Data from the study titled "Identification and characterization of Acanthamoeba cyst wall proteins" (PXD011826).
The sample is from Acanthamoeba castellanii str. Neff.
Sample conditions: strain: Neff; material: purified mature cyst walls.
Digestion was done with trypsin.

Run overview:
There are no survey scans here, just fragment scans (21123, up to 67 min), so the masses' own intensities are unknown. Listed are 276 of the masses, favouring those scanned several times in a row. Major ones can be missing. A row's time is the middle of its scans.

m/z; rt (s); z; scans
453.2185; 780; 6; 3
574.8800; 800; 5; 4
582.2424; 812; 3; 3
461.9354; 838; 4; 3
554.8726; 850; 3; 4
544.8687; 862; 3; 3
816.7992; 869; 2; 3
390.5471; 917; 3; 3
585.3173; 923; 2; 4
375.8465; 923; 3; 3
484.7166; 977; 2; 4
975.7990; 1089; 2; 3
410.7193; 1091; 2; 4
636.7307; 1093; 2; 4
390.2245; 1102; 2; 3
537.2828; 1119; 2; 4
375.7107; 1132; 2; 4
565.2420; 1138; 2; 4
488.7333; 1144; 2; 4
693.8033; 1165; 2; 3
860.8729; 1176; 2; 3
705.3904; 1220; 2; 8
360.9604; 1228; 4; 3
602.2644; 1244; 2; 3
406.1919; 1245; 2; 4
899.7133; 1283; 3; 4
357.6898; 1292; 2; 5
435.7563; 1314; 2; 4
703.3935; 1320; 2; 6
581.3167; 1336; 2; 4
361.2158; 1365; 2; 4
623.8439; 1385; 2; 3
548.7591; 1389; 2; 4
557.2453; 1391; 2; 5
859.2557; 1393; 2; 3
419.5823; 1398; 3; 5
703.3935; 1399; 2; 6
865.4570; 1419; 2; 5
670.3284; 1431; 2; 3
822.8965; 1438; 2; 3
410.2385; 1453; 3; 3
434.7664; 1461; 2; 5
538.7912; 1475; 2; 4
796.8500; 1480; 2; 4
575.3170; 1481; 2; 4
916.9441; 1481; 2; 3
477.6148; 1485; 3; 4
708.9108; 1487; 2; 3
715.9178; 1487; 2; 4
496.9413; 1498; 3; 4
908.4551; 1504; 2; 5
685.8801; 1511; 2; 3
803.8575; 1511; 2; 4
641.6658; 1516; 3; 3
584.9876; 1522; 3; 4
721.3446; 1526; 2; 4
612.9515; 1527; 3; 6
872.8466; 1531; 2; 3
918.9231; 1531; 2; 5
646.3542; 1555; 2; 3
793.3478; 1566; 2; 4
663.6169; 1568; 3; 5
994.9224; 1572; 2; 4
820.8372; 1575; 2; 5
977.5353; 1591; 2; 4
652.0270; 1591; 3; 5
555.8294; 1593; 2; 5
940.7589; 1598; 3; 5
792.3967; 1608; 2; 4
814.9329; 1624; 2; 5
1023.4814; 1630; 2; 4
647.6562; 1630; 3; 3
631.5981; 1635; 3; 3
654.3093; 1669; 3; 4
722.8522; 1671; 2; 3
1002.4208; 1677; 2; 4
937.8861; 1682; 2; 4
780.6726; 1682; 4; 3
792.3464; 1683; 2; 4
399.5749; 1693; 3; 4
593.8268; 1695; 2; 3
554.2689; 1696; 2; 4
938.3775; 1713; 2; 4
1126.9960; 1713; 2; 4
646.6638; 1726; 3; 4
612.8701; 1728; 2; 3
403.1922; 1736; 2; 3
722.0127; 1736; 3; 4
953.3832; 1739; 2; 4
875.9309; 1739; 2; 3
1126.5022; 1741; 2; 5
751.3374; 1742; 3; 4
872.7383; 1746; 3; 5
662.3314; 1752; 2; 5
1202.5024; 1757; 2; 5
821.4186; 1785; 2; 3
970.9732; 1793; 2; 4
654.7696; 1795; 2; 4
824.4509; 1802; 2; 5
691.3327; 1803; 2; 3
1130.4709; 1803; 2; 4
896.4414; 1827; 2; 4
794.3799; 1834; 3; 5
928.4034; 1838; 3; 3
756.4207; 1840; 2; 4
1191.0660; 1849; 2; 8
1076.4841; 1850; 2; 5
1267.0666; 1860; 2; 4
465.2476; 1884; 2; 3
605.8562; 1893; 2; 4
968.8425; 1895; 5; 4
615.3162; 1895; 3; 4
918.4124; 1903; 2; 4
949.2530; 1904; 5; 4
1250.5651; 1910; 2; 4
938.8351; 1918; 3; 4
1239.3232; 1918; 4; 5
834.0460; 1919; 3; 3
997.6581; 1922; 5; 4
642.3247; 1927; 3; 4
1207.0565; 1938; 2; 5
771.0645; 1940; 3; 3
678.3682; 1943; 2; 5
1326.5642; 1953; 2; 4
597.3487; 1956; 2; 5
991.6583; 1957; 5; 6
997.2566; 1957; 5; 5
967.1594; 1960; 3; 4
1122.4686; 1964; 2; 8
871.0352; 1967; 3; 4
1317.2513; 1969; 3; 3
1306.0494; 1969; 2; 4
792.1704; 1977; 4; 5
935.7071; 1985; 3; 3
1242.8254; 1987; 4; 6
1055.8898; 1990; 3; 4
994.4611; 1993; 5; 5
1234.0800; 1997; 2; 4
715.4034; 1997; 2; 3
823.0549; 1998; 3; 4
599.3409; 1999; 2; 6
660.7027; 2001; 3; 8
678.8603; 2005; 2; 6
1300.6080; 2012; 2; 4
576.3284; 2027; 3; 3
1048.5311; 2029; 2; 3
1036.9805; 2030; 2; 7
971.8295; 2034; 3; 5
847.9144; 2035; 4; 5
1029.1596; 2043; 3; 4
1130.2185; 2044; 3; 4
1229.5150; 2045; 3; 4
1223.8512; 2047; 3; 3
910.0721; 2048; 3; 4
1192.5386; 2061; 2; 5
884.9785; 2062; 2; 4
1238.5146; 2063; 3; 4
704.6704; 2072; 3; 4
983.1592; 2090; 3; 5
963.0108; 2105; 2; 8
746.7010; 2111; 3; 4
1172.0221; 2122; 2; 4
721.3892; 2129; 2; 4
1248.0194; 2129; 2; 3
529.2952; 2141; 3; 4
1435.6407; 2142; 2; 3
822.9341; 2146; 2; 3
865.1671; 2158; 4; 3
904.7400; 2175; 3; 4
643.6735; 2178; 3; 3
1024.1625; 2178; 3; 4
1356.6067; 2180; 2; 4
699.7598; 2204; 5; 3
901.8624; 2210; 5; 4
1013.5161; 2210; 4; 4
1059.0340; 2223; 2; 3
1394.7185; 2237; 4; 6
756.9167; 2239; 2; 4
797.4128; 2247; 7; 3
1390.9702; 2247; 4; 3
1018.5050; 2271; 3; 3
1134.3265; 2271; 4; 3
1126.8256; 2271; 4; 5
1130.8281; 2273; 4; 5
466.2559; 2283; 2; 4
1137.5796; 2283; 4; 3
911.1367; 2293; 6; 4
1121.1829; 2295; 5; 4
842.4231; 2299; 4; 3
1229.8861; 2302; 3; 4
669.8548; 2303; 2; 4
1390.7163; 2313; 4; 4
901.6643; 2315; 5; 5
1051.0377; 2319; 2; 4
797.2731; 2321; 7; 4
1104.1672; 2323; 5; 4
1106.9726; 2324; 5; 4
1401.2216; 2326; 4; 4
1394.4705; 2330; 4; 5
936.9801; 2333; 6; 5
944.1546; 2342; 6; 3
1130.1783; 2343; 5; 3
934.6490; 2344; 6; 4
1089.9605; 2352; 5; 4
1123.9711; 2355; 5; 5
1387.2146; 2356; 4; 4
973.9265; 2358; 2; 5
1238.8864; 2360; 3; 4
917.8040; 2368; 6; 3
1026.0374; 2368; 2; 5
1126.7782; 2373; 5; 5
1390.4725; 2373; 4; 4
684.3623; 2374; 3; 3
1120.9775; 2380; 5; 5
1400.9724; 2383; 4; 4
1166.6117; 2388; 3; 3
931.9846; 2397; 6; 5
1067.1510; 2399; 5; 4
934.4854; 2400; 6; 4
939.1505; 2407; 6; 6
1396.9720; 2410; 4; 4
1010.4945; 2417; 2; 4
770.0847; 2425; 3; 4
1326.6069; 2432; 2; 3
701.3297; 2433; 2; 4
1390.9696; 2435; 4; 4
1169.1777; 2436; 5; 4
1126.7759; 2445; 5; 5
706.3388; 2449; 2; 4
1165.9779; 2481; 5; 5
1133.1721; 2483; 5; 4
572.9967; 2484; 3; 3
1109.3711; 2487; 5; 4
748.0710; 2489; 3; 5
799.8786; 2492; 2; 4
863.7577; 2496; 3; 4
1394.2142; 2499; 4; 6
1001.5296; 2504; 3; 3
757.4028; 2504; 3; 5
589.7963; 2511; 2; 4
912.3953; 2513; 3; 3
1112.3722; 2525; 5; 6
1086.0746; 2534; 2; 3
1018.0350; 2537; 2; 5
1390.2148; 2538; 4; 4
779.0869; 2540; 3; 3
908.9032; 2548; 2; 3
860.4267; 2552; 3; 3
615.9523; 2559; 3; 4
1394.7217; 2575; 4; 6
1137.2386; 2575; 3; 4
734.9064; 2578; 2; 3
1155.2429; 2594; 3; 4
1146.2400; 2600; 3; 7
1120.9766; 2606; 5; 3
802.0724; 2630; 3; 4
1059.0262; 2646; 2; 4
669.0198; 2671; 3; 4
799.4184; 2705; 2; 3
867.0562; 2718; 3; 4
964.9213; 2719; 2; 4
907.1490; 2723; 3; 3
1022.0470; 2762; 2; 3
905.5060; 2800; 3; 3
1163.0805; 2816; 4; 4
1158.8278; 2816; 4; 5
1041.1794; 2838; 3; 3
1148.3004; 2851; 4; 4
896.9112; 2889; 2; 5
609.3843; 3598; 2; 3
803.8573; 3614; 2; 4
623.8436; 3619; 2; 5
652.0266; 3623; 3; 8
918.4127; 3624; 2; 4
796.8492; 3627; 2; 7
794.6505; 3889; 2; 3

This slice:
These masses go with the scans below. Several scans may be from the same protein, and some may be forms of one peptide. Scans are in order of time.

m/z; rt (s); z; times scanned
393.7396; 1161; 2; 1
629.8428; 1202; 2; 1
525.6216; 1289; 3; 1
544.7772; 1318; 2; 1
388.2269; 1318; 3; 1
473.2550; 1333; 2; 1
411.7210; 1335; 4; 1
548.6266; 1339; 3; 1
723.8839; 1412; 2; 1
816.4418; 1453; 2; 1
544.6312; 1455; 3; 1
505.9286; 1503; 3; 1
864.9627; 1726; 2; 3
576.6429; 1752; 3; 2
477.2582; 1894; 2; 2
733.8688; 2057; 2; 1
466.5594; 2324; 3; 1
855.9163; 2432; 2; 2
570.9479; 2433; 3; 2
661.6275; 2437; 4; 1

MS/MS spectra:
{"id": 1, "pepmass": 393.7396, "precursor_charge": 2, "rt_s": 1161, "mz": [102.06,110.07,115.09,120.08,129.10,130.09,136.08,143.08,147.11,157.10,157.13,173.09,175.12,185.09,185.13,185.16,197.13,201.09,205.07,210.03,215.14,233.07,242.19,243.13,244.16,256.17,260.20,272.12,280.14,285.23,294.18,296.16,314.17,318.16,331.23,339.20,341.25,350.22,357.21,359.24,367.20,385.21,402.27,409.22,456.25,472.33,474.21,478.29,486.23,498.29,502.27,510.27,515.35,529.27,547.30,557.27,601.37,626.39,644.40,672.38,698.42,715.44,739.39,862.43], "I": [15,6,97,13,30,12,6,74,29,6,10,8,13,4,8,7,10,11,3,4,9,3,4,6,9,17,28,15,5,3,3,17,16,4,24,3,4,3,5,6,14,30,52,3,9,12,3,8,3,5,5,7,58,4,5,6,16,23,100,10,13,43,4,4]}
Match: AAEIAALK
Reliability: 0.99
Could also be: none
Fragment assignments:
  644.40 y6
  115.09 a2
  143.08 b2
  515.35 y5
  402.27 y4
  715.44 y7
  385.21 b4
  129.10 y1-H2O
  147.11 y1
  260.20 y2
  331.23 y3
  626.39 y6-H2O
  296.16 int. AEI-H2O
  256.17 int. IAA
  314.17 int. AEI
  102.06 E immonium
  272.12 b3
  367.20 b4-H2O
  130.09 y1-NH3
  201.09 int. AE
  157.13 int. IA-CO
  456.25 b5
  215.14 int. EI-CO
  173.09 int. AE-CO
  185.13 int. IA
  243.13 int. EI
  357.21 a4
  242.19 y2-H2O

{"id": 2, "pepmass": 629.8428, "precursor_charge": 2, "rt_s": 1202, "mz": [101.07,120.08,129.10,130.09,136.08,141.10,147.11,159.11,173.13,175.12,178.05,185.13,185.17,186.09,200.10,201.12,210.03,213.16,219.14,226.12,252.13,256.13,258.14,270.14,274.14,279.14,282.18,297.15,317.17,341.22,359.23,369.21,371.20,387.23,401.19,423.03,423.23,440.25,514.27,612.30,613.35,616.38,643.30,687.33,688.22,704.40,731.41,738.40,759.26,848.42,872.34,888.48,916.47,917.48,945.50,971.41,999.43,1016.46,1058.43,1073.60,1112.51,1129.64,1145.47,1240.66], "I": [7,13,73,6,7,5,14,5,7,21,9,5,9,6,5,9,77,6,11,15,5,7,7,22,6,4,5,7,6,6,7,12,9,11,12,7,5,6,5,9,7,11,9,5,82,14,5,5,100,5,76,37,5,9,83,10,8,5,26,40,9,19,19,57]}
Match: ANKGPSPALFEK
Reliability: 0.99
Could also be: none
Fragment assignments:
  945.50 y9
  129.10 y1-H2O
  1073.60 y10
  888.48 y8
  704.40 y6
  147.11 y1
  120.08 F immonium
  369.21 int. SPAL
  371.20 b4
  258.14 y2-H2O
  256.13 int. SPA
  297.15 b3-NH3
  130.09 y1-NH3
  186.09 b2
  423.23 y3
  282.18 int. PAL

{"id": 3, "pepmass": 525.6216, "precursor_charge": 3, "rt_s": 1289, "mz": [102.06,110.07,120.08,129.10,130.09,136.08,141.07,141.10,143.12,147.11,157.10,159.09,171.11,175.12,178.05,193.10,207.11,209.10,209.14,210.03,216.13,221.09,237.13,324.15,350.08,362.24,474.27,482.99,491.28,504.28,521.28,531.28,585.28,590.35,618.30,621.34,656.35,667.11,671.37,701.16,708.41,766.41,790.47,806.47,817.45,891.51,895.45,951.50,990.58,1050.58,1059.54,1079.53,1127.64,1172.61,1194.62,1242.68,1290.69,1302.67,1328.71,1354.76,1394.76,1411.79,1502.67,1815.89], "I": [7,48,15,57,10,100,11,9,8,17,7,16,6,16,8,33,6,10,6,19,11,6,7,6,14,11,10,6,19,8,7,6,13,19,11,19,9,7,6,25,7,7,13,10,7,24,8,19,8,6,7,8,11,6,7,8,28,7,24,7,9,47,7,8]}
Match: YGLNHVTSLVESKK
Reliability: 0.99
Could also be: none
Fragment assignments:
  136.08 Y immonium
  129.10 y1-H2O
  110.07 H immonium
  1411.79 y13
  193.10 a2
  891.51 y8
  491.28 y4
  590.35 y5
  147.11 y1
  790.47 y7
  585.28 b5
  216.13 int. SK
  1127.64 y10
  362.24 y3
  130.09 y1-NH3
  1394.76 y13-NH3
  143.12 int. GL-CO
  990.58 y9
  237.13 int. HV
  102.06 E immonium
  1354.76 y12
  209.14 int. HV-CO
  171.11 int. GL
  221.09 b2

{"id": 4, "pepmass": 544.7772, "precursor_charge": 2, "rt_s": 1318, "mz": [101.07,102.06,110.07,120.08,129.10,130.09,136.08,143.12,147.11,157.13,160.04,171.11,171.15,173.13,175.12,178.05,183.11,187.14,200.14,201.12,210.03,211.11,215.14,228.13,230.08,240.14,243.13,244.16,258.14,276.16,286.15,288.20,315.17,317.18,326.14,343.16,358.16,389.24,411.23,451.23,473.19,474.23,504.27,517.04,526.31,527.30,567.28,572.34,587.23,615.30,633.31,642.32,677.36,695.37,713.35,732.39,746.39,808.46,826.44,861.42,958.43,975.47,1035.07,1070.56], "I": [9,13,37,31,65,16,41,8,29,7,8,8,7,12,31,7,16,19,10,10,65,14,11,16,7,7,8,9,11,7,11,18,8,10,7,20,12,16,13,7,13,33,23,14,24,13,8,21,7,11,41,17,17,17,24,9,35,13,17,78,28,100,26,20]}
Match: INDIEDLEK
Reliability: 0.99
Could also be: none
Fragment assignments:
  975.47 y8
  861.42 y7
  129.10 y1-H2O
  633.31 y5
  746.39 y6
  147.11 y1
  958.43 y8-NH3
  504.27 y4
  343.16 b3
  228.13 b2
  130.09 y1-NH3
  389.24 y3
  211.11 b2-NH3
  473.19 int. DIED
  102.06 E immonium
  358.16 int. DIE
  258.14 y2-H2O
  615.30 y5-H2O
  200.14 a2
  315.17 a3
  567.28 b5-H2O
  276.16 y2
  326.14 b3-NH3
Probable second peptide in the scan: RTTDPAALLKEQYK [z=3] - b4 474.23, b6 642.32, y6 808.46, b8 826.44

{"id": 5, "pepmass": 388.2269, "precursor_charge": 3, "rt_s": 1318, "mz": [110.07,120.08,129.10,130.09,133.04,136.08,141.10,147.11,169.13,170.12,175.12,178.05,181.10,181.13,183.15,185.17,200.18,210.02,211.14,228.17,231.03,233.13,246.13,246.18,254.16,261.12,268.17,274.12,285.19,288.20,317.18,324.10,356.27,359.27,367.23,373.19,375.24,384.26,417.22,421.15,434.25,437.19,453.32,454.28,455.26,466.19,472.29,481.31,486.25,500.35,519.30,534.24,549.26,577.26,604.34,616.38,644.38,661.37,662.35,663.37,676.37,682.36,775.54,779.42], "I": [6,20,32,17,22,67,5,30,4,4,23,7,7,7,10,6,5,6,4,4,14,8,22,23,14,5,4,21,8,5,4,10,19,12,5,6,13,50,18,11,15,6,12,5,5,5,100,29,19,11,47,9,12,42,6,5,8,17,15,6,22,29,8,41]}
Match: KVGVPYC(cam)IVK
Reliability: 0.99
Could also be: none
Fragment assignments:
  136.08 Y immonium
  384.26 b4
  519.30 y4
  779.42 y6
  129.10 y1-H2O
  147.11 y1
  682.36 y5
  481.31 b5
  246.18 y2
  133.04 C(cam) immonium
  356.27 a4
  130.09 y1-NH3
  359.27 y3
  453.32 a5
  421.15 int. PYC(cam)
  534.24 int. PYC(cam)I
  644.38 b6
  285.19 b3
  437.19 int. YC(cam)I
  373.19 int. C(cam)IV
  616.38 a6
  367.23 b4-NH3
  200.18 a2
  228.17 b2
  211.14 b2-NH3
  268.17 b3-NH3

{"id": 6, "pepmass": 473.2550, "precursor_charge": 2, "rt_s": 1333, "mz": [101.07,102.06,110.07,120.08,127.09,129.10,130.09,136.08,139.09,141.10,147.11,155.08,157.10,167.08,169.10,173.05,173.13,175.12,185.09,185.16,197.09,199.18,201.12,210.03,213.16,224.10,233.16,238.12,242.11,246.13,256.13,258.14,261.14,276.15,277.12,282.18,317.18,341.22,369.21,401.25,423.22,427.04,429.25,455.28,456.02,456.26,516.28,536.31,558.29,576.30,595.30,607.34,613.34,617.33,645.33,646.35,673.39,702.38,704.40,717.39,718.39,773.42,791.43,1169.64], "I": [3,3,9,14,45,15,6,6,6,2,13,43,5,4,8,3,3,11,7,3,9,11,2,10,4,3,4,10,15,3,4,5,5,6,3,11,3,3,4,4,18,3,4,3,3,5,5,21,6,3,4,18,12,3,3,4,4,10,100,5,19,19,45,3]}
Relative to scan 2, this peptide measures about 313.18 Da lighter. Shared peaks include scan 2's y1, y3 and y6.
Match: GPSPALFEK
Reliability: 0.99
Could also be: none
Fragment assignments:
  704.40 y6
  791.43 y7
  127.09 a2
  155.08 b2
  536.31 y4
  773.42 y7-H2O
  607.34 y5
  423.22 y3
  242.11 b3
  129.10 y1-H2O
  120.08 F immonium
  147.11 y1
  282.18 int. PAL
  238.12 int. SPA-H2O
  169.10 int. PA
  185.09 int. PS
  558.29 int. PALFE
  276.15 y2
  130.09 y1-NH3
  258.14 y2-H2O
  157.10 int. PS-CO
  256.13 int. SPA
  429.25 int. PALF
  369.21 int. SPAL
  167.08 int. PS-H2O
  277.12 int. FE
  224.10 b3-H2O
  102.06 E immonium
  141.10 int. PA-CO

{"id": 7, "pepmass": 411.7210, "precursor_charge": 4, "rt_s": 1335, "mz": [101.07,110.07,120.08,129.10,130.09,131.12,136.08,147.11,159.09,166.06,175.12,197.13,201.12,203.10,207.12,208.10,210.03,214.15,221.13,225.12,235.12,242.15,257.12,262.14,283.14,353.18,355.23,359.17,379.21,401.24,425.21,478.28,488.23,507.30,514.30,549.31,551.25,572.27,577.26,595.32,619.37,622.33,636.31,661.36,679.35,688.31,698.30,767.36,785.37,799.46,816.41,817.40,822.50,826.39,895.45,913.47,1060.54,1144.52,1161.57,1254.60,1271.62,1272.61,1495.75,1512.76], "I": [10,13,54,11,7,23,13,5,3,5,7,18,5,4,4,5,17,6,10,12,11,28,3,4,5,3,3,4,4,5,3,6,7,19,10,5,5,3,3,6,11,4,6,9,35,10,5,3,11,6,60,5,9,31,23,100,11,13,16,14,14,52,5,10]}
Match: LQIQTFPHGDGFRK
Reliability: 0.99
Could also be: none
Fragment assignments:
  913.47 y8
  816.41 y7
  120.08 F immonium
  1272.61 y11-NH3
  679.35 y6
  242.15 b2
  895.45 y8-H2O
  507.30 y4
  1161.57 y10
  1271.62 y11-H2O
  110.07 H immonium
  225.12 b2-NH3
  1060.54 y9
  129.10 y1-H2O
  235.12 int. PH
  1512.76 y13-H2O
  101.07 Q immonium
  130.09 y1-NH3
  636.31 y11-H2O^2+
  214.15 a2
  147.11 y1
  207.12 int. PH-CO
  622.33 y5
  355.23 b3

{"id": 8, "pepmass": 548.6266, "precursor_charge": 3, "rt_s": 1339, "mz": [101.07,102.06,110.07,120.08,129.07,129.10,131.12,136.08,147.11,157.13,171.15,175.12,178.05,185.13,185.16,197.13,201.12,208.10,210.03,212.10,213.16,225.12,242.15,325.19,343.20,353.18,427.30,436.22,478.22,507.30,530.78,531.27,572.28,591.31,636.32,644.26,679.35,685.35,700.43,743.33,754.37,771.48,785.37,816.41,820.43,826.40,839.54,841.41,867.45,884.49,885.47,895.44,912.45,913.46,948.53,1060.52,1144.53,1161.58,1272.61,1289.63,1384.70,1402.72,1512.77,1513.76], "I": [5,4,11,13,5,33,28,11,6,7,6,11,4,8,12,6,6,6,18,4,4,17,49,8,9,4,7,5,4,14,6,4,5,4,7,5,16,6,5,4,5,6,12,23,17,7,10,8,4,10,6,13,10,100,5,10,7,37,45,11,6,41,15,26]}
The same neutral mass as scan 7, at another charge and at about the same time. The peaks in common include that scan's b2, y1, y4, y6, y7, y8, y9 and y10.
Match: LQIQTFPHGDGFRK
Reliability: 0.99
Could also be: none
Fragment assignments:
  913.46 y8
  242.15 b2
  1272.61 y11-NH3
  1402.72 y12
  1161.58 y10
  129.10 y1-H2O
  1513.76 y13-NH3
  816.41 y7
  225.12 b2-NH3
  679.35 y6
  1512.77 y13-H2O
  507.30 y4
  120.08 F immonium
  110.07 H immonium
  1289.63 y11
  1060.52 y9
  343.20 int. IQT
  325.19 int. IQT-H2O
  636.32 y11-H2O^2+
  1384.70 y12-H2O
  147.11 y1
  101.07 Q immonium

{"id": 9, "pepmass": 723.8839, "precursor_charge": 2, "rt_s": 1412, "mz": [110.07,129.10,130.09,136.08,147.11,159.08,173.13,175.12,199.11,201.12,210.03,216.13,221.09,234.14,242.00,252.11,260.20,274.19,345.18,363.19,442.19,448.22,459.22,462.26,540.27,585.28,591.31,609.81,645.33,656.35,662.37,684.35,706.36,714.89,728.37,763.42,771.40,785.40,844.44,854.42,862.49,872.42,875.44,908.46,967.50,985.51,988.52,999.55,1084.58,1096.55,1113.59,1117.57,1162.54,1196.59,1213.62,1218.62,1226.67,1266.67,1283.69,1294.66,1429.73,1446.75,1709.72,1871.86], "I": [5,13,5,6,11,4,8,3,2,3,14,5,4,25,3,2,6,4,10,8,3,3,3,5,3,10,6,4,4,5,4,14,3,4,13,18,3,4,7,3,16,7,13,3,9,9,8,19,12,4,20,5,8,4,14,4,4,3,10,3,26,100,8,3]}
Relative to scan 3, the neutral mass is about 128.09 Da lighter. Shared peaks include scan 3's b2, b5 and y1. Moved by the same mass: that scan's y3 to 234.14 (y2 here), y4 to 363.19 (y3 here), y5 to 462.26 (y4 here), y7 to 662.37 (y6 here), y8 to 763.42 (y7 here).
Match: YGLNHVTSLVESK
Reliability: 0.99
Could also be: none
Fragment assignments:
  234.14 y2
  1113.59 y10
  999.55 y9
  763.42 y7
  862.49 y8
  1213.62 b11
  684.35 b6
  129.10 y1-H2O
  1084.58 b10
  147.11 y1
  585.28 b5
  345.18 y3-H2O
  1283.69 y12
  967.50 b9-H2O
  985.51 b9
  363.19 y3
  173.13 int. VT-CO
  872.42 b8
  136.08 Y immonium
  462.26 y4
  110.07 H immonium
  656.35 a6
  130.09 y1-NH3
  216.13 y2-H2O
  785.40 b7
  221.09 b2
  1226.67 y11
  662.37 y6
  1196.59 b11-NH3
  201.12 int. VT
  854.42 b8-H2O
  448.22 b4
  1266.67 y12-NH3
  252.11 int. NH

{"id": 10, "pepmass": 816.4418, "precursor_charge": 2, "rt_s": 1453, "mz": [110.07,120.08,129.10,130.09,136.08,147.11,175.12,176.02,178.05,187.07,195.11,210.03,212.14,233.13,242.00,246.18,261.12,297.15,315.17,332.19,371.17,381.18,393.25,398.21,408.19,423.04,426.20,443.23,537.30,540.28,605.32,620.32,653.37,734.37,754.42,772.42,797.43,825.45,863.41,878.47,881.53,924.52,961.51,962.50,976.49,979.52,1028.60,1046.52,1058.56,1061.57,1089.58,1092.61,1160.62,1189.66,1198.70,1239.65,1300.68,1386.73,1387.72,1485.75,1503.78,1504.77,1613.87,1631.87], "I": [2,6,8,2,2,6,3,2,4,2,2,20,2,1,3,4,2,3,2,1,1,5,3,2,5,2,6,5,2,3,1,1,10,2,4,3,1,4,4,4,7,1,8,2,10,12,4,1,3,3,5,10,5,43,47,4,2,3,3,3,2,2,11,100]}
Match: KGEQPPAVATPYFVK
Reliability: 0.99
Could also be: none
Fragment assignments:
  1631.87 p
  1189.66 y11
  979.52 b10
  653.37 y5
  1092.61 y10
  129.10 y1-H2O
  961.51 b10-H2O
  147.11 y1
  426.20 b4-NH3
  120.08 F immonium
  408.19 int. PYF
  443.23 b4
  1239.65 b12
  246.18 y2
  878.47 b9
  825.45 y7
  754.42 y6
  393.25 y3
  1485.75 b14
  1058.56 b11-H2O
  297.15 b3-H2O
  540.28 b5
  1300.68 y12-NH3
  130.09 y1-NH3
  1503.78 y14
  537.30 int. PPAVAT
  136.08 Y immonium
  315.17 b3
  962.50 b10-NH3
  620.32 b12^2+
  924.52 y8

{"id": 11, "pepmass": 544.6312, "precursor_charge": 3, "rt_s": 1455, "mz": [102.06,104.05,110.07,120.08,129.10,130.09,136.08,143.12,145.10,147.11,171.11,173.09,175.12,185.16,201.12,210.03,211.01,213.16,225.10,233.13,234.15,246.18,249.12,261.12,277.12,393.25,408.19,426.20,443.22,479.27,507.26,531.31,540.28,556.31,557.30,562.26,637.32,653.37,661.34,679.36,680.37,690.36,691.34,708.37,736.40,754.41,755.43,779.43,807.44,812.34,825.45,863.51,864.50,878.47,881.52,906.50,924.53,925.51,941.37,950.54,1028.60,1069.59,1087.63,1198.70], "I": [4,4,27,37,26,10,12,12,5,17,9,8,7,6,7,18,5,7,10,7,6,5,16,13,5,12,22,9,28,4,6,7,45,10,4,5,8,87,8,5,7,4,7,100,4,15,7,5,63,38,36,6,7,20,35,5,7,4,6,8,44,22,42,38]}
Same neutral mass as scan 10, at another charge and at about the same time. Shared peaks include that scan's b9, y1, y2, y3, y5, y6, y7 and y8.
Match: KGEQPPAVATPYFVK
Reliability: 0.99
Could also be: none
Fragment assignments:
  708.37 b7
  653.37 y5
  807.44 b8
  540.28 b5
  120.08 F immonium
  825.45 y7
  443.22 b4
  129.10 y1-H2O
  408.19 int. PYF
  878.47 b9
  147.11 y1
  754.41 y6
  261.12 int. PY
  393.25 y3
  136.08 Y immonium
  143.12 int. AV-CO
  556.31 y4
  130.09 y1-NH3
  171.11 int. AV
  426.20 b4-NH3
  173.09 int. AT
  233.13 int. PY-CO
  924.53 y8
  691.34 b7-NH3
  680.37 a7
  507.26 int. PYFV
  145.10 int. AT-CO
  246.18 y2
  906.50 y8-H2O
  736.40 y6-H2O
  690.36 b7-H2O
  102.06 E immonium

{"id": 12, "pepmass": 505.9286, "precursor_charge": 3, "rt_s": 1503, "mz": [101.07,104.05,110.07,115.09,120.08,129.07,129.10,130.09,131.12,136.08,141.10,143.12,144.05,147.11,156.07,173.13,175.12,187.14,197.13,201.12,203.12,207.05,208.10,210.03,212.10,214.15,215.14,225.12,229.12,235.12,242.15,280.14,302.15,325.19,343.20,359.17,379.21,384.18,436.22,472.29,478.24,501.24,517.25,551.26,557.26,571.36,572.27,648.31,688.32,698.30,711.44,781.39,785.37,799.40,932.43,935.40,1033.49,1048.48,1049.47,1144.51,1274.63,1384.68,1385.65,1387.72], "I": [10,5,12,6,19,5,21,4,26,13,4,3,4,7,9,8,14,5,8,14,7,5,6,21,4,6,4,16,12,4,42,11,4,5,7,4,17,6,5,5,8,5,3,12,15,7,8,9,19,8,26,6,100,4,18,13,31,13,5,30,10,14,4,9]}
Against scan 7, the neutral mass is about 128.09 Da lighter. Shared peaks include scan 7's b2. Moved by the same mass: scan 7's y4 to 379.21 (y3 here), y6 to 551.26 (y5 here), y7 to 688.32 (y6 here), y8 to 785.37 (y7 here), y9 to 932.43 (y8 here).
Match: LQIQTFPHGDGFR
Reliability: 0.99
Could also be: none
Fragment assignments:
  785.37 y7
  242.15 b2
  1033.49 y9
  1144.51 y10-NH3
  688.32 y6
  120.08 F immonium
  932.43 y8
  379.21 y3
  225.12 b2-NH3
  1384.68 y12-H2O
  175.12 y1
  551.26 y5
  110.07 H immonium
  1274.63 y11
  101.07 Q immonium
  572.27 y10-H2O^2+
  343.20 int. IQT
  214.15 a2
  384.18 y7-H2O^2+
  325.19 int. IQT-H2O
  1385.65 y12-NH3
  235.12 int. PH
  517.25 y9^2+

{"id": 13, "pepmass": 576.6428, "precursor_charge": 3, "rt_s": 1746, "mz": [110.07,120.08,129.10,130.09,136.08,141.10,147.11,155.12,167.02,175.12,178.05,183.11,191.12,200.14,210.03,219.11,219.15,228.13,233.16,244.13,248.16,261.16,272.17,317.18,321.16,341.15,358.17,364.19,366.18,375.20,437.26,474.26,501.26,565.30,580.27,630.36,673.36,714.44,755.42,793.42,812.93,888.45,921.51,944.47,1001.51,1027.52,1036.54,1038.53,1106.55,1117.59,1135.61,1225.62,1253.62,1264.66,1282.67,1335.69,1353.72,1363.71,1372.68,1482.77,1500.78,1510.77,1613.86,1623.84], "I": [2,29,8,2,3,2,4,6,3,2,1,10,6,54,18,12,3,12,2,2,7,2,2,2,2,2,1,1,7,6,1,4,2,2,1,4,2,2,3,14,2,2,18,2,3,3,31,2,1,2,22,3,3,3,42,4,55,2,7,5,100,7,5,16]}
Match: NLFAFVDKYRPETK
Reliability: 0.99
Could also be: none
Fragment assignments:
  1500.78 y12
  1353.72 y11
  200.14 a2
  1282.67 y10
  1036.54 y8
  120.08 F immonium
  1135.61 y9
  921.51 y7
  793.42 y6
  228.13 b2
  219.11 int. FA
  129.10 y1-H2O
  248.16 y2
  366.18 int. FAF
  191.12 int. FA-CO
  375.20 b3
  1482.77 y12-H2O
  1613.86 y13
  474.26 y4
  630.36 y5
  147.11 y1
  136.08 Y immonium
  1264.66 y10-H2O
  233.16 int. LF-CO
  261.16 int. LF
  130.09 y1-NH3
  244.13 int. DK
  358.17 b3-NH3

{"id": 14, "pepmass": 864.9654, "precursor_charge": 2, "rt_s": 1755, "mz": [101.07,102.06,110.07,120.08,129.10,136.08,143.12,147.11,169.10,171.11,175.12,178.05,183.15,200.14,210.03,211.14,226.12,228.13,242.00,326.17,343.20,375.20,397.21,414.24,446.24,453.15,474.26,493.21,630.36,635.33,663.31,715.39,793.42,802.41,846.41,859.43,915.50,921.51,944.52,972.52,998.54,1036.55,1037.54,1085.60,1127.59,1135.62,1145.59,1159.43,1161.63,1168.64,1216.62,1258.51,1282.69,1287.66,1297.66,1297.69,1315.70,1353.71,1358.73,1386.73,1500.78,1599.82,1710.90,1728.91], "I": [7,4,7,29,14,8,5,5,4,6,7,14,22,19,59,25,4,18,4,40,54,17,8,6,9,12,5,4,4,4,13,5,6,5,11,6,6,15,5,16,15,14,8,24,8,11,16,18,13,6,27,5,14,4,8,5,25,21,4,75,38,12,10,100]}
Match: NLFAFVDKYRPETK selected as M+1
Reliability: 0.99
Could also be: none
Fragment assignments:
  343.20 int. VDK
  1500.78 y12
  120.08 F immonium
  1353.71 y11
  200.14 a2
  228.13 b2
  375.20 b3
  921.51 y7
  129.10 y1-H2O
  1282.69 y10
  1036.55 y8
  1135.62 y9
  446.24 b4
  136.08 Y immonium
  793.42 y6
  474.26 y4
  147.11 y1
  102.06 E immonium
  630.36 y5

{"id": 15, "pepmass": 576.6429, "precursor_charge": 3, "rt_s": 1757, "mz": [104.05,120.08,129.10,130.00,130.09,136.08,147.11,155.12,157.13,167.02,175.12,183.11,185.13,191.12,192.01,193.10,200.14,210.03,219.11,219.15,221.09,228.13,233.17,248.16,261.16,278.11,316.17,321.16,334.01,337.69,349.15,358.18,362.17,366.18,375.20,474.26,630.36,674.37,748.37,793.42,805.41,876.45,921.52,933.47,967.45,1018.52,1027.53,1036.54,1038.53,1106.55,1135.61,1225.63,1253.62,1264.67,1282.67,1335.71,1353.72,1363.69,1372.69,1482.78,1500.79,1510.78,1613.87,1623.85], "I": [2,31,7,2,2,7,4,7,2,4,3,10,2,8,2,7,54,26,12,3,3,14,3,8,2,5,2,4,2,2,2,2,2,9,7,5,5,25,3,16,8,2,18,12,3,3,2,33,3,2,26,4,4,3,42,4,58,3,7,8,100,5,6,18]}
The same precursor as scan 13 and at about the same time. Shared peaks include scan 13's y6, y7, y8, y9, y10, y11, y12 and y13.
Match: NLFAFVDKYRPETK
Reliability: 0.99
Could also be: none
Fragment assignments:
  1500.79 y12
  1353.72 y11
  200.14 a2
  1282.67 y10
  1036.54 y8
  120.08 F immonium
  1135.61 y9
  674.37 b6-H2O
  921.52 y7
  793.42 y6
  228.13 b2
  219.11 int. FA
  366.18 int. FAF
  1482.78 y12-H2O
  248.16 y2
  191.12 int. FA-CO
  129.10 y1-H2O
  136.08 Y immonium
  375.20 b3
  1613.87 y13
  630.36 y5
  474.26 y4
  1335.71 y11-H2O
  147.11 y1
  1264.67 y10-H2O
  233.17 int. LF-CO
  130.09 y1-NH3
  261.16 int. LF
  362.17 int. FVD
  358.18 b3-NH3

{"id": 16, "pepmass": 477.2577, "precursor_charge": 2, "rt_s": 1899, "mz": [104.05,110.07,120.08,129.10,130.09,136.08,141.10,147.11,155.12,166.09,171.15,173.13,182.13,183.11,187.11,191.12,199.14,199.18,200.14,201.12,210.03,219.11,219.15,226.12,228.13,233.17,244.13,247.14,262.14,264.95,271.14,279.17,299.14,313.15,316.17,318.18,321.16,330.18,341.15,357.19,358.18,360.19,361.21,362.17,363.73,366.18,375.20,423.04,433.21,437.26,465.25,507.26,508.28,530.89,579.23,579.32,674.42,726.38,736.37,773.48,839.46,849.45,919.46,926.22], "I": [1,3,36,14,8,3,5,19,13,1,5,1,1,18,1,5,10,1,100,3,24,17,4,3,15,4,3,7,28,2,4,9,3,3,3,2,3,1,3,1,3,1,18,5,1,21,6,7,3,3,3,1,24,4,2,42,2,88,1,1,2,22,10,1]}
Compared with scan 13, this peptide measures about 774.41 Da lighter. The peaks in common include scan 13's b2, b3 and y1. Moved by the same mass: that scan's y8 to 262.14 (y2 here), y9 to 361.21 (y3 here), y11 to 579.32 (y5 here), y12 to 726.38 (y6 here), y13 to 839.46 (y7 here).
Match: NLFAFVDK
Reliability: 0.99
Could also be: none
Fragment assignments:
  200.14 a2
  726.38 y6
  579.32 y5
  120.08 F immonium
  262.14 y2
  508.28 y4
  366.18 int. FAF
  147.11 y1
  361.21 y3
  219.11 int. FA
  228.13 b2
  129.10 y1-H2O
  130.09 y1-NH3
  247.14 int. FV
  375.20 b3
  362.17 int. FVD
  191.12 int. FA-CO
  219.15 int. FV-CO
  465.25 int. FAFV
  358.18 b3-NH3
  433.21 int. AFVD
  244.13 y2-H2O
  839.46 y7
  318.18 int. AFV
  357.19 b3-H2O

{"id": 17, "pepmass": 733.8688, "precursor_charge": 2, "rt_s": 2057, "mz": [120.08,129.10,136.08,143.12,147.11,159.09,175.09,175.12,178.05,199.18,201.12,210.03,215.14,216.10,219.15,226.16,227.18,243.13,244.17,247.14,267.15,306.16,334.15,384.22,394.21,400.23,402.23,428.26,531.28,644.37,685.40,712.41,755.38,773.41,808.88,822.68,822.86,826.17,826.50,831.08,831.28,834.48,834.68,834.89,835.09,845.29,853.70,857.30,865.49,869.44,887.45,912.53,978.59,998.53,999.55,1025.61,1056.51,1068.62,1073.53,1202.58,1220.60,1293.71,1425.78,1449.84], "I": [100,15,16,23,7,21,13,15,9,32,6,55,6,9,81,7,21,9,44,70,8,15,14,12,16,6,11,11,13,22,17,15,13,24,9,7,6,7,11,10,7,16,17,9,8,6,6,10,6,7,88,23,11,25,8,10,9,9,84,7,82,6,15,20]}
Match: VFFWNELEGTPK
Reliability: 0.99
Could also be: none
Fragment assignments:
  120.08 F immonium
  887.45 y8
  1073.53 y9
  1220.60 y10
  219.15 a2
  247.14 b2
  244.17 y2
  773.41 y7
  644.37 y6
  159.09 W immonium
  394.21 b3
  306.16 int. FW-CO
  129.10 y1-H2O
  334.15 int. FW
  531.28 y5
  384.22 y4-H2O
  402.23 y4
  243.13 int. EL
  147.11 y1
  869.44 y8-H2O
  1202.58 y10-H2O
  226.16 y2-H2O
  215.14 int. EL-CO

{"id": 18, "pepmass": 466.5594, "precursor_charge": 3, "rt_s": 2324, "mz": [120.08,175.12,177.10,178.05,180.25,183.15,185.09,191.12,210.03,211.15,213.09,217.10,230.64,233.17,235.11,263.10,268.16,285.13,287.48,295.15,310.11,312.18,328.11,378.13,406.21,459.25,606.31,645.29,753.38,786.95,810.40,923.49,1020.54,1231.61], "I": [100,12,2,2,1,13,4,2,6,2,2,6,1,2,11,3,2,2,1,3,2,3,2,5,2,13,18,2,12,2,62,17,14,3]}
Match: FDDPLGFFFHR
Reliability: 0.99
Could also be: none
Fragment assignments:
  120.08 F immonium
  810.40 y6
  606.31 y4
  923.49 y7
  1020.54 y8
  459.25 y3
  183.15 int. PL-CO
  753.38 y5
  175.12 y1
  235.11 a2
  378.13 b3
  185.09 int. DP-CO
  295.15 y2-NH3
  312.18 y2
  263.10 b2
  645.29 b6
  213.09 int. DP
  328.11 int. DDP
  268.16 int. PLG
  211.15 int. PL
  285.13 int. FH

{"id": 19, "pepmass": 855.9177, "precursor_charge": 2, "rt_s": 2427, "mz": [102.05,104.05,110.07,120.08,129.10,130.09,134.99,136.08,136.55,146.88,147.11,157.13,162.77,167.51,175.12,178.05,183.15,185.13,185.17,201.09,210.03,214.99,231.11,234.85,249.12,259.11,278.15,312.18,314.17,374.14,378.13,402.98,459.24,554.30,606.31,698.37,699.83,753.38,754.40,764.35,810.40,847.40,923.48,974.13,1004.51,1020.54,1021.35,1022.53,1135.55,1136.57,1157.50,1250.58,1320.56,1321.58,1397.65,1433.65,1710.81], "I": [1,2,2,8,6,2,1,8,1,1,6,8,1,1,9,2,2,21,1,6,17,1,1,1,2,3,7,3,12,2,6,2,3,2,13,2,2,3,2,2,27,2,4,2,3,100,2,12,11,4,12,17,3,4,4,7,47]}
Relative to scan 18, the neutral mass is about 313.16 Da heavier. Shared peaks include that scan's y1, y2, y3, y4, y5, y6, y7 and y8.
Match: IAEFDDPLGFFFHR
Reliability: 0.99
Could also be: none
Fragment assignments:
  1020.54 y8
  810.40 y6
  185.13 b2
  1250.58 y10
  606.31 y4
  314.17 b3
  1135.55 y9
  175.12 y1
  157.13 a2
  120.08 F immonium
  201.09 int. AE
  378.13 int. FDD
  1397.65 y11
  923.48 y7
  312.18 y2
  459.24 y3
  753.38 y5
  847.40 p-NH3^2+
  110.07 H immonium
  102.05 E immonium

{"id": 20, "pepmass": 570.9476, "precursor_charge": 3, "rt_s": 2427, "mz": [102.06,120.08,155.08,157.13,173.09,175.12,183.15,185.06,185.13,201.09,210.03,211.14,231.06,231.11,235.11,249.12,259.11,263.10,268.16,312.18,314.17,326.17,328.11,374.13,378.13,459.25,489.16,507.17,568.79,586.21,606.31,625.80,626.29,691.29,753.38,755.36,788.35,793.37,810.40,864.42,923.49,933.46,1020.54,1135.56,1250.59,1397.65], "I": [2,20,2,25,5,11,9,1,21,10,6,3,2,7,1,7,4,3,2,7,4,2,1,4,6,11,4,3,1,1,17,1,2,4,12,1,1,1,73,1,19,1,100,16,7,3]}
The same neutral mass as scan 19, in a different charge state and at about the same time. The peaks in common include scan 19's y3, y4, y5, y6, y7, y8, y9 and y10.
Match: IAEFDDPLGFFFHR
Reliability: 0.99
Could also be: none
Fragment assignments:
  1020.54 y8
  810.40 y6
  157.13 a2
  185.13 b2
  120.08 F immonium
  923.49 y7
  606.31 y4
  1135.56 y9
  753.38 y5
  459.25 y3
  175.12 y1
  201.09 int. AE
  183.15 int. PL-CO
  312.18 y2
  1250.59 y10
  378.13 int. FDD
  173.09 int. AE-CO
  691.29 b6
  314.17 b3
  211.14 int. PL
  507.17 int. EFDD
  263.10 int. FD
  102.06 E immonium
  326.17 int. DPL
  268.16 int. PLG
  231.06 int. DD
  625.80 y10^2+
  788.35 b7
  793.37 y6-NH3
  235.11 int. FD-CO
  328.11 int. DDP

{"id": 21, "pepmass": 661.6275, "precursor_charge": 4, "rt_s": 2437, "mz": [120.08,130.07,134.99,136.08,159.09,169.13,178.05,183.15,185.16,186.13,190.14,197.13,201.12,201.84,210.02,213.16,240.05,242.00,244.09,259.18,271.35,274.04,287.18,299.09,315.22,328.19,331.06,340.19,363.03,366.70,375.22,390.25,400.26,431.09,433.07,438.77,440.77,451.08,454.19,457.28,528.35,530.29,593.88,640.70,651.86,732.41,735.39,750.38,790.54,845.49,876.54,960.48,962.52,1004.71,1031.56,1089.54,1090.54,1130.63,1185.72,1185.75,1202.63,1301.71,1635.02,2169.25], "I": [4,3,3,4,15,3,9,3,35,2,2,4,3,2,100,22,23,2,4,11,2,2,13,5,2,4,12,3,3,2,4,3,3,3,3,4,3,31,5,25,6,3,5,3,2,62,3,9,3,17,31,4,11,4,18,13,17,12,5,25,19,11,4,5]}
Match: LVVIAHDVDPIELVVWLPSLC(cam)KK
Reliability: 0.90
Could also be: none
Fragment assignments:
  732.41 y6
  185.16 a2
  213.16 b2
  1031.56 y8
  845.49 y7
  159.09 W immonium
  1130.63 y9
  962.52 b9
  1301.71 b12
  530.29 b10^2+
  340.19 int. PIE
  366.70 y6^2+

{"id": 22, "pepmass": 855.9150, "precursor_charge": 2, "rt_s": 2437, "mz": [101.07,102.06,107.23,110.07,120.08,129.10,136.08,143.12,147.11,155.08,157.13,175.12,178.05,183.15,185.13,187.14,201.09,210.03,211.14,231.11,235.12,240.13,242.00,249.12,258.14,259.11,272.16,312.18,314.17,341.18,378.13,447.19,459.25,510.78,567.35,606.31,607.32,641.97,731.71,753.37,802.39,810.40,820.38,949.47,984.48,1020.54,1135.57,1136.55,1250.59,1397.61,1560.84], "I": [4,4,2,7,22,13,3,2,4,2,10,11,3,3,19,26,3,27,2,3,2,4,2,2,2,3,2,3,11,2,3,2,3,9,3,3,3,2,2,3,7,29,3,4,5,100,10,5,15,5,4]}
Same precursor as scan 19 and at about the same time. The peaks in common include that scan's y1, y2, y3, y4, y6, y8, y9 and y10.
Match: IAEFDDPLGFFFHR
Reliability: 0.99
Could also be: none
Fragment assignments:
  1020.54 y8
  810.40 y6
  120.08 F immonium
  185.13 b2
  1250.59 y10
  175.12 y1
  314.17 b3
  1135.57 y9
  157.13 a2
  510.78 y8^2+
  110.07 H immonium
  102.06 E immonium
  183.15 int. PL-CO
  459.25 y3
  312.18 y2
  606.31 y4
  378.13 int. FDD
  201.09 int. AE
  211.14 int. PL

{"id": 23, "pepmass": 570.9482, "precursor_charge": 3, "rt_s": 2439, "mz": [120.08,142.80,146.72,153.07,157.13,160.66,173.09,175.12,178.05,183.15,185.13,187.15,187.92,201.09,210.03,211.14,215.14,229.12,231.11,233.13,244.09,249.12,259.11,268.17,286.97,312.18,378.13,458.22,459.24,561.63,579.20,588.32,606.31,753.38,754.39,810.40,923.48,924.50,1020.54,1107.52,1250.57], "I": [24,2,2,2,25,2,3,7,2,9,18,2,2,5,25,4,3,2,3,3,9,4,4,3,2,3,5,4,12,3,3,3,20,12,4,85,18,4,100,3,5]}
Same precursor as scan 20 and at about the same time. Shared peaks include scan 20's y1, y2, y3, y4, y5, y6, y7 and y8.
Match: IAEFDDPLGFFFHR
Reliability: 0.99
Could also be: none
Fragment assignments:
  1020.54 y8
  810.40 y6
  157.13 a2
  120.08 F immonium
  606.31 y4
  923.48 y7
  185.13 b2
  753.38 y5
  459.24 y3
  183.15 int. PL-CO
  175.12 y1
  378.13 int. FDD
  201.09 int. AE
  211.14 int. PL
  173.09 int. AE-CO
  312.18 y2
  268.17 int. PLG

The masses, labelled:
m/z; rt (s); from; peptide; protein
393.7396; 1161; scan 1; AAEIAALK; 60S ribosomal protein L7a (L8GNH8)
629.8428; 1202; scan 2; ANKGPSPALFEK; 60S ribosomal protein L7a (L8GNH8)
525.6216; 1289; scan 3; YGLNHVTSLVESKK; 60S ribosomal protein L7a (L8GNH8)
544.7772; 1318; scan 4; INDIEDLEK; Uncharacterized protein (L8GZG7)
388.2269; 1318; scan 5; KVGVPYC(cam)IVK; 60S ribosomal protein L7a (L8GNH8)
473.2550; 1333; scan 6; GPSPALFEK; 60S ribosomal protein L7a (L8GNH8)
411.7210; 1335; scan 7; LQIQTFPHGDGFRK; Uncharacterized protein (L8GZG7)
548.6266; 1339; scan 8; LQIQTFPHGDGFRK; Uncharacterized protein (L8GZG7)
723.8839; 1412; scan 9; YGLNHVTSLVESK; 60S ribosomal protein L7a (L8GNH8)
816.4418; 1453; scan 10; KGEQPPAVATPYFVK; 60S ribosomal protein L7a (L8GNH8)
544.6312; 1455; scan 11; KGEQPPAVATPYFVK; 60S ribosomal protein L7a (L8GNH8)
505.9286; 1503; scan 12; LQIQTFPHGDGFR; Uncharacterized protein (L8GZG7)
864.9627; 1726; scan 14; NLFAFVDKYRPETK selected as M+1; 60S ribosomal protein L7a (L8GNH8)
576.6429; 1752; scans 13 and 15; NLFAFVDKYRPETK; 60S ribosomal protein L7a (L8GNH8)
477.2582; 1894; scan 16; NLFAFVDK; 60S ribosomal protein L7a (L8GNH8)
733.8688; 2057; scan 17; VFFWNELEGTPK; Uncharacterized protein (L8GZG7)
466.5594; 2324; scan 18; FDDPLGFFFHR; Uncharacterized protein (L8GZG7)
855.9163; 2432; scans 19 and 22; IAEFDDPLGFFFHR; Uncharacterized protein (L8GZG7)
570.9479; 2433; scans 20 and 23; IAEFDDPLGFFFHR; Uncharacterized protein (L8GZG7)
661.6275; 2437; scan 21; LVVIAHDVDPIELVVWLPSLC(cam)KK; 60S ribosomal protein L7a (L8GNH8)

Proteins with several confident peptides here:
- Scans 1, 2, 3, 5, 6, 9, 10, 11, 13, 14, 15, 16 and 21: 10 peptides of 60S ribosomal protein L7a (ACA1_271300, L8GNH8). These scans cover residues 41-52, 112-125, 136-172 and 175-206 of its 282 residues.
- Scans 4, 7, 8, 12, 17, 18, 19, 20, 22 and 23: 6 peptides of Uncharacterized protein (ACA1_207500, L8GZG7). These scans cover residues 64-77, 98-111, 149-160 and 291-299 of its 412 residues.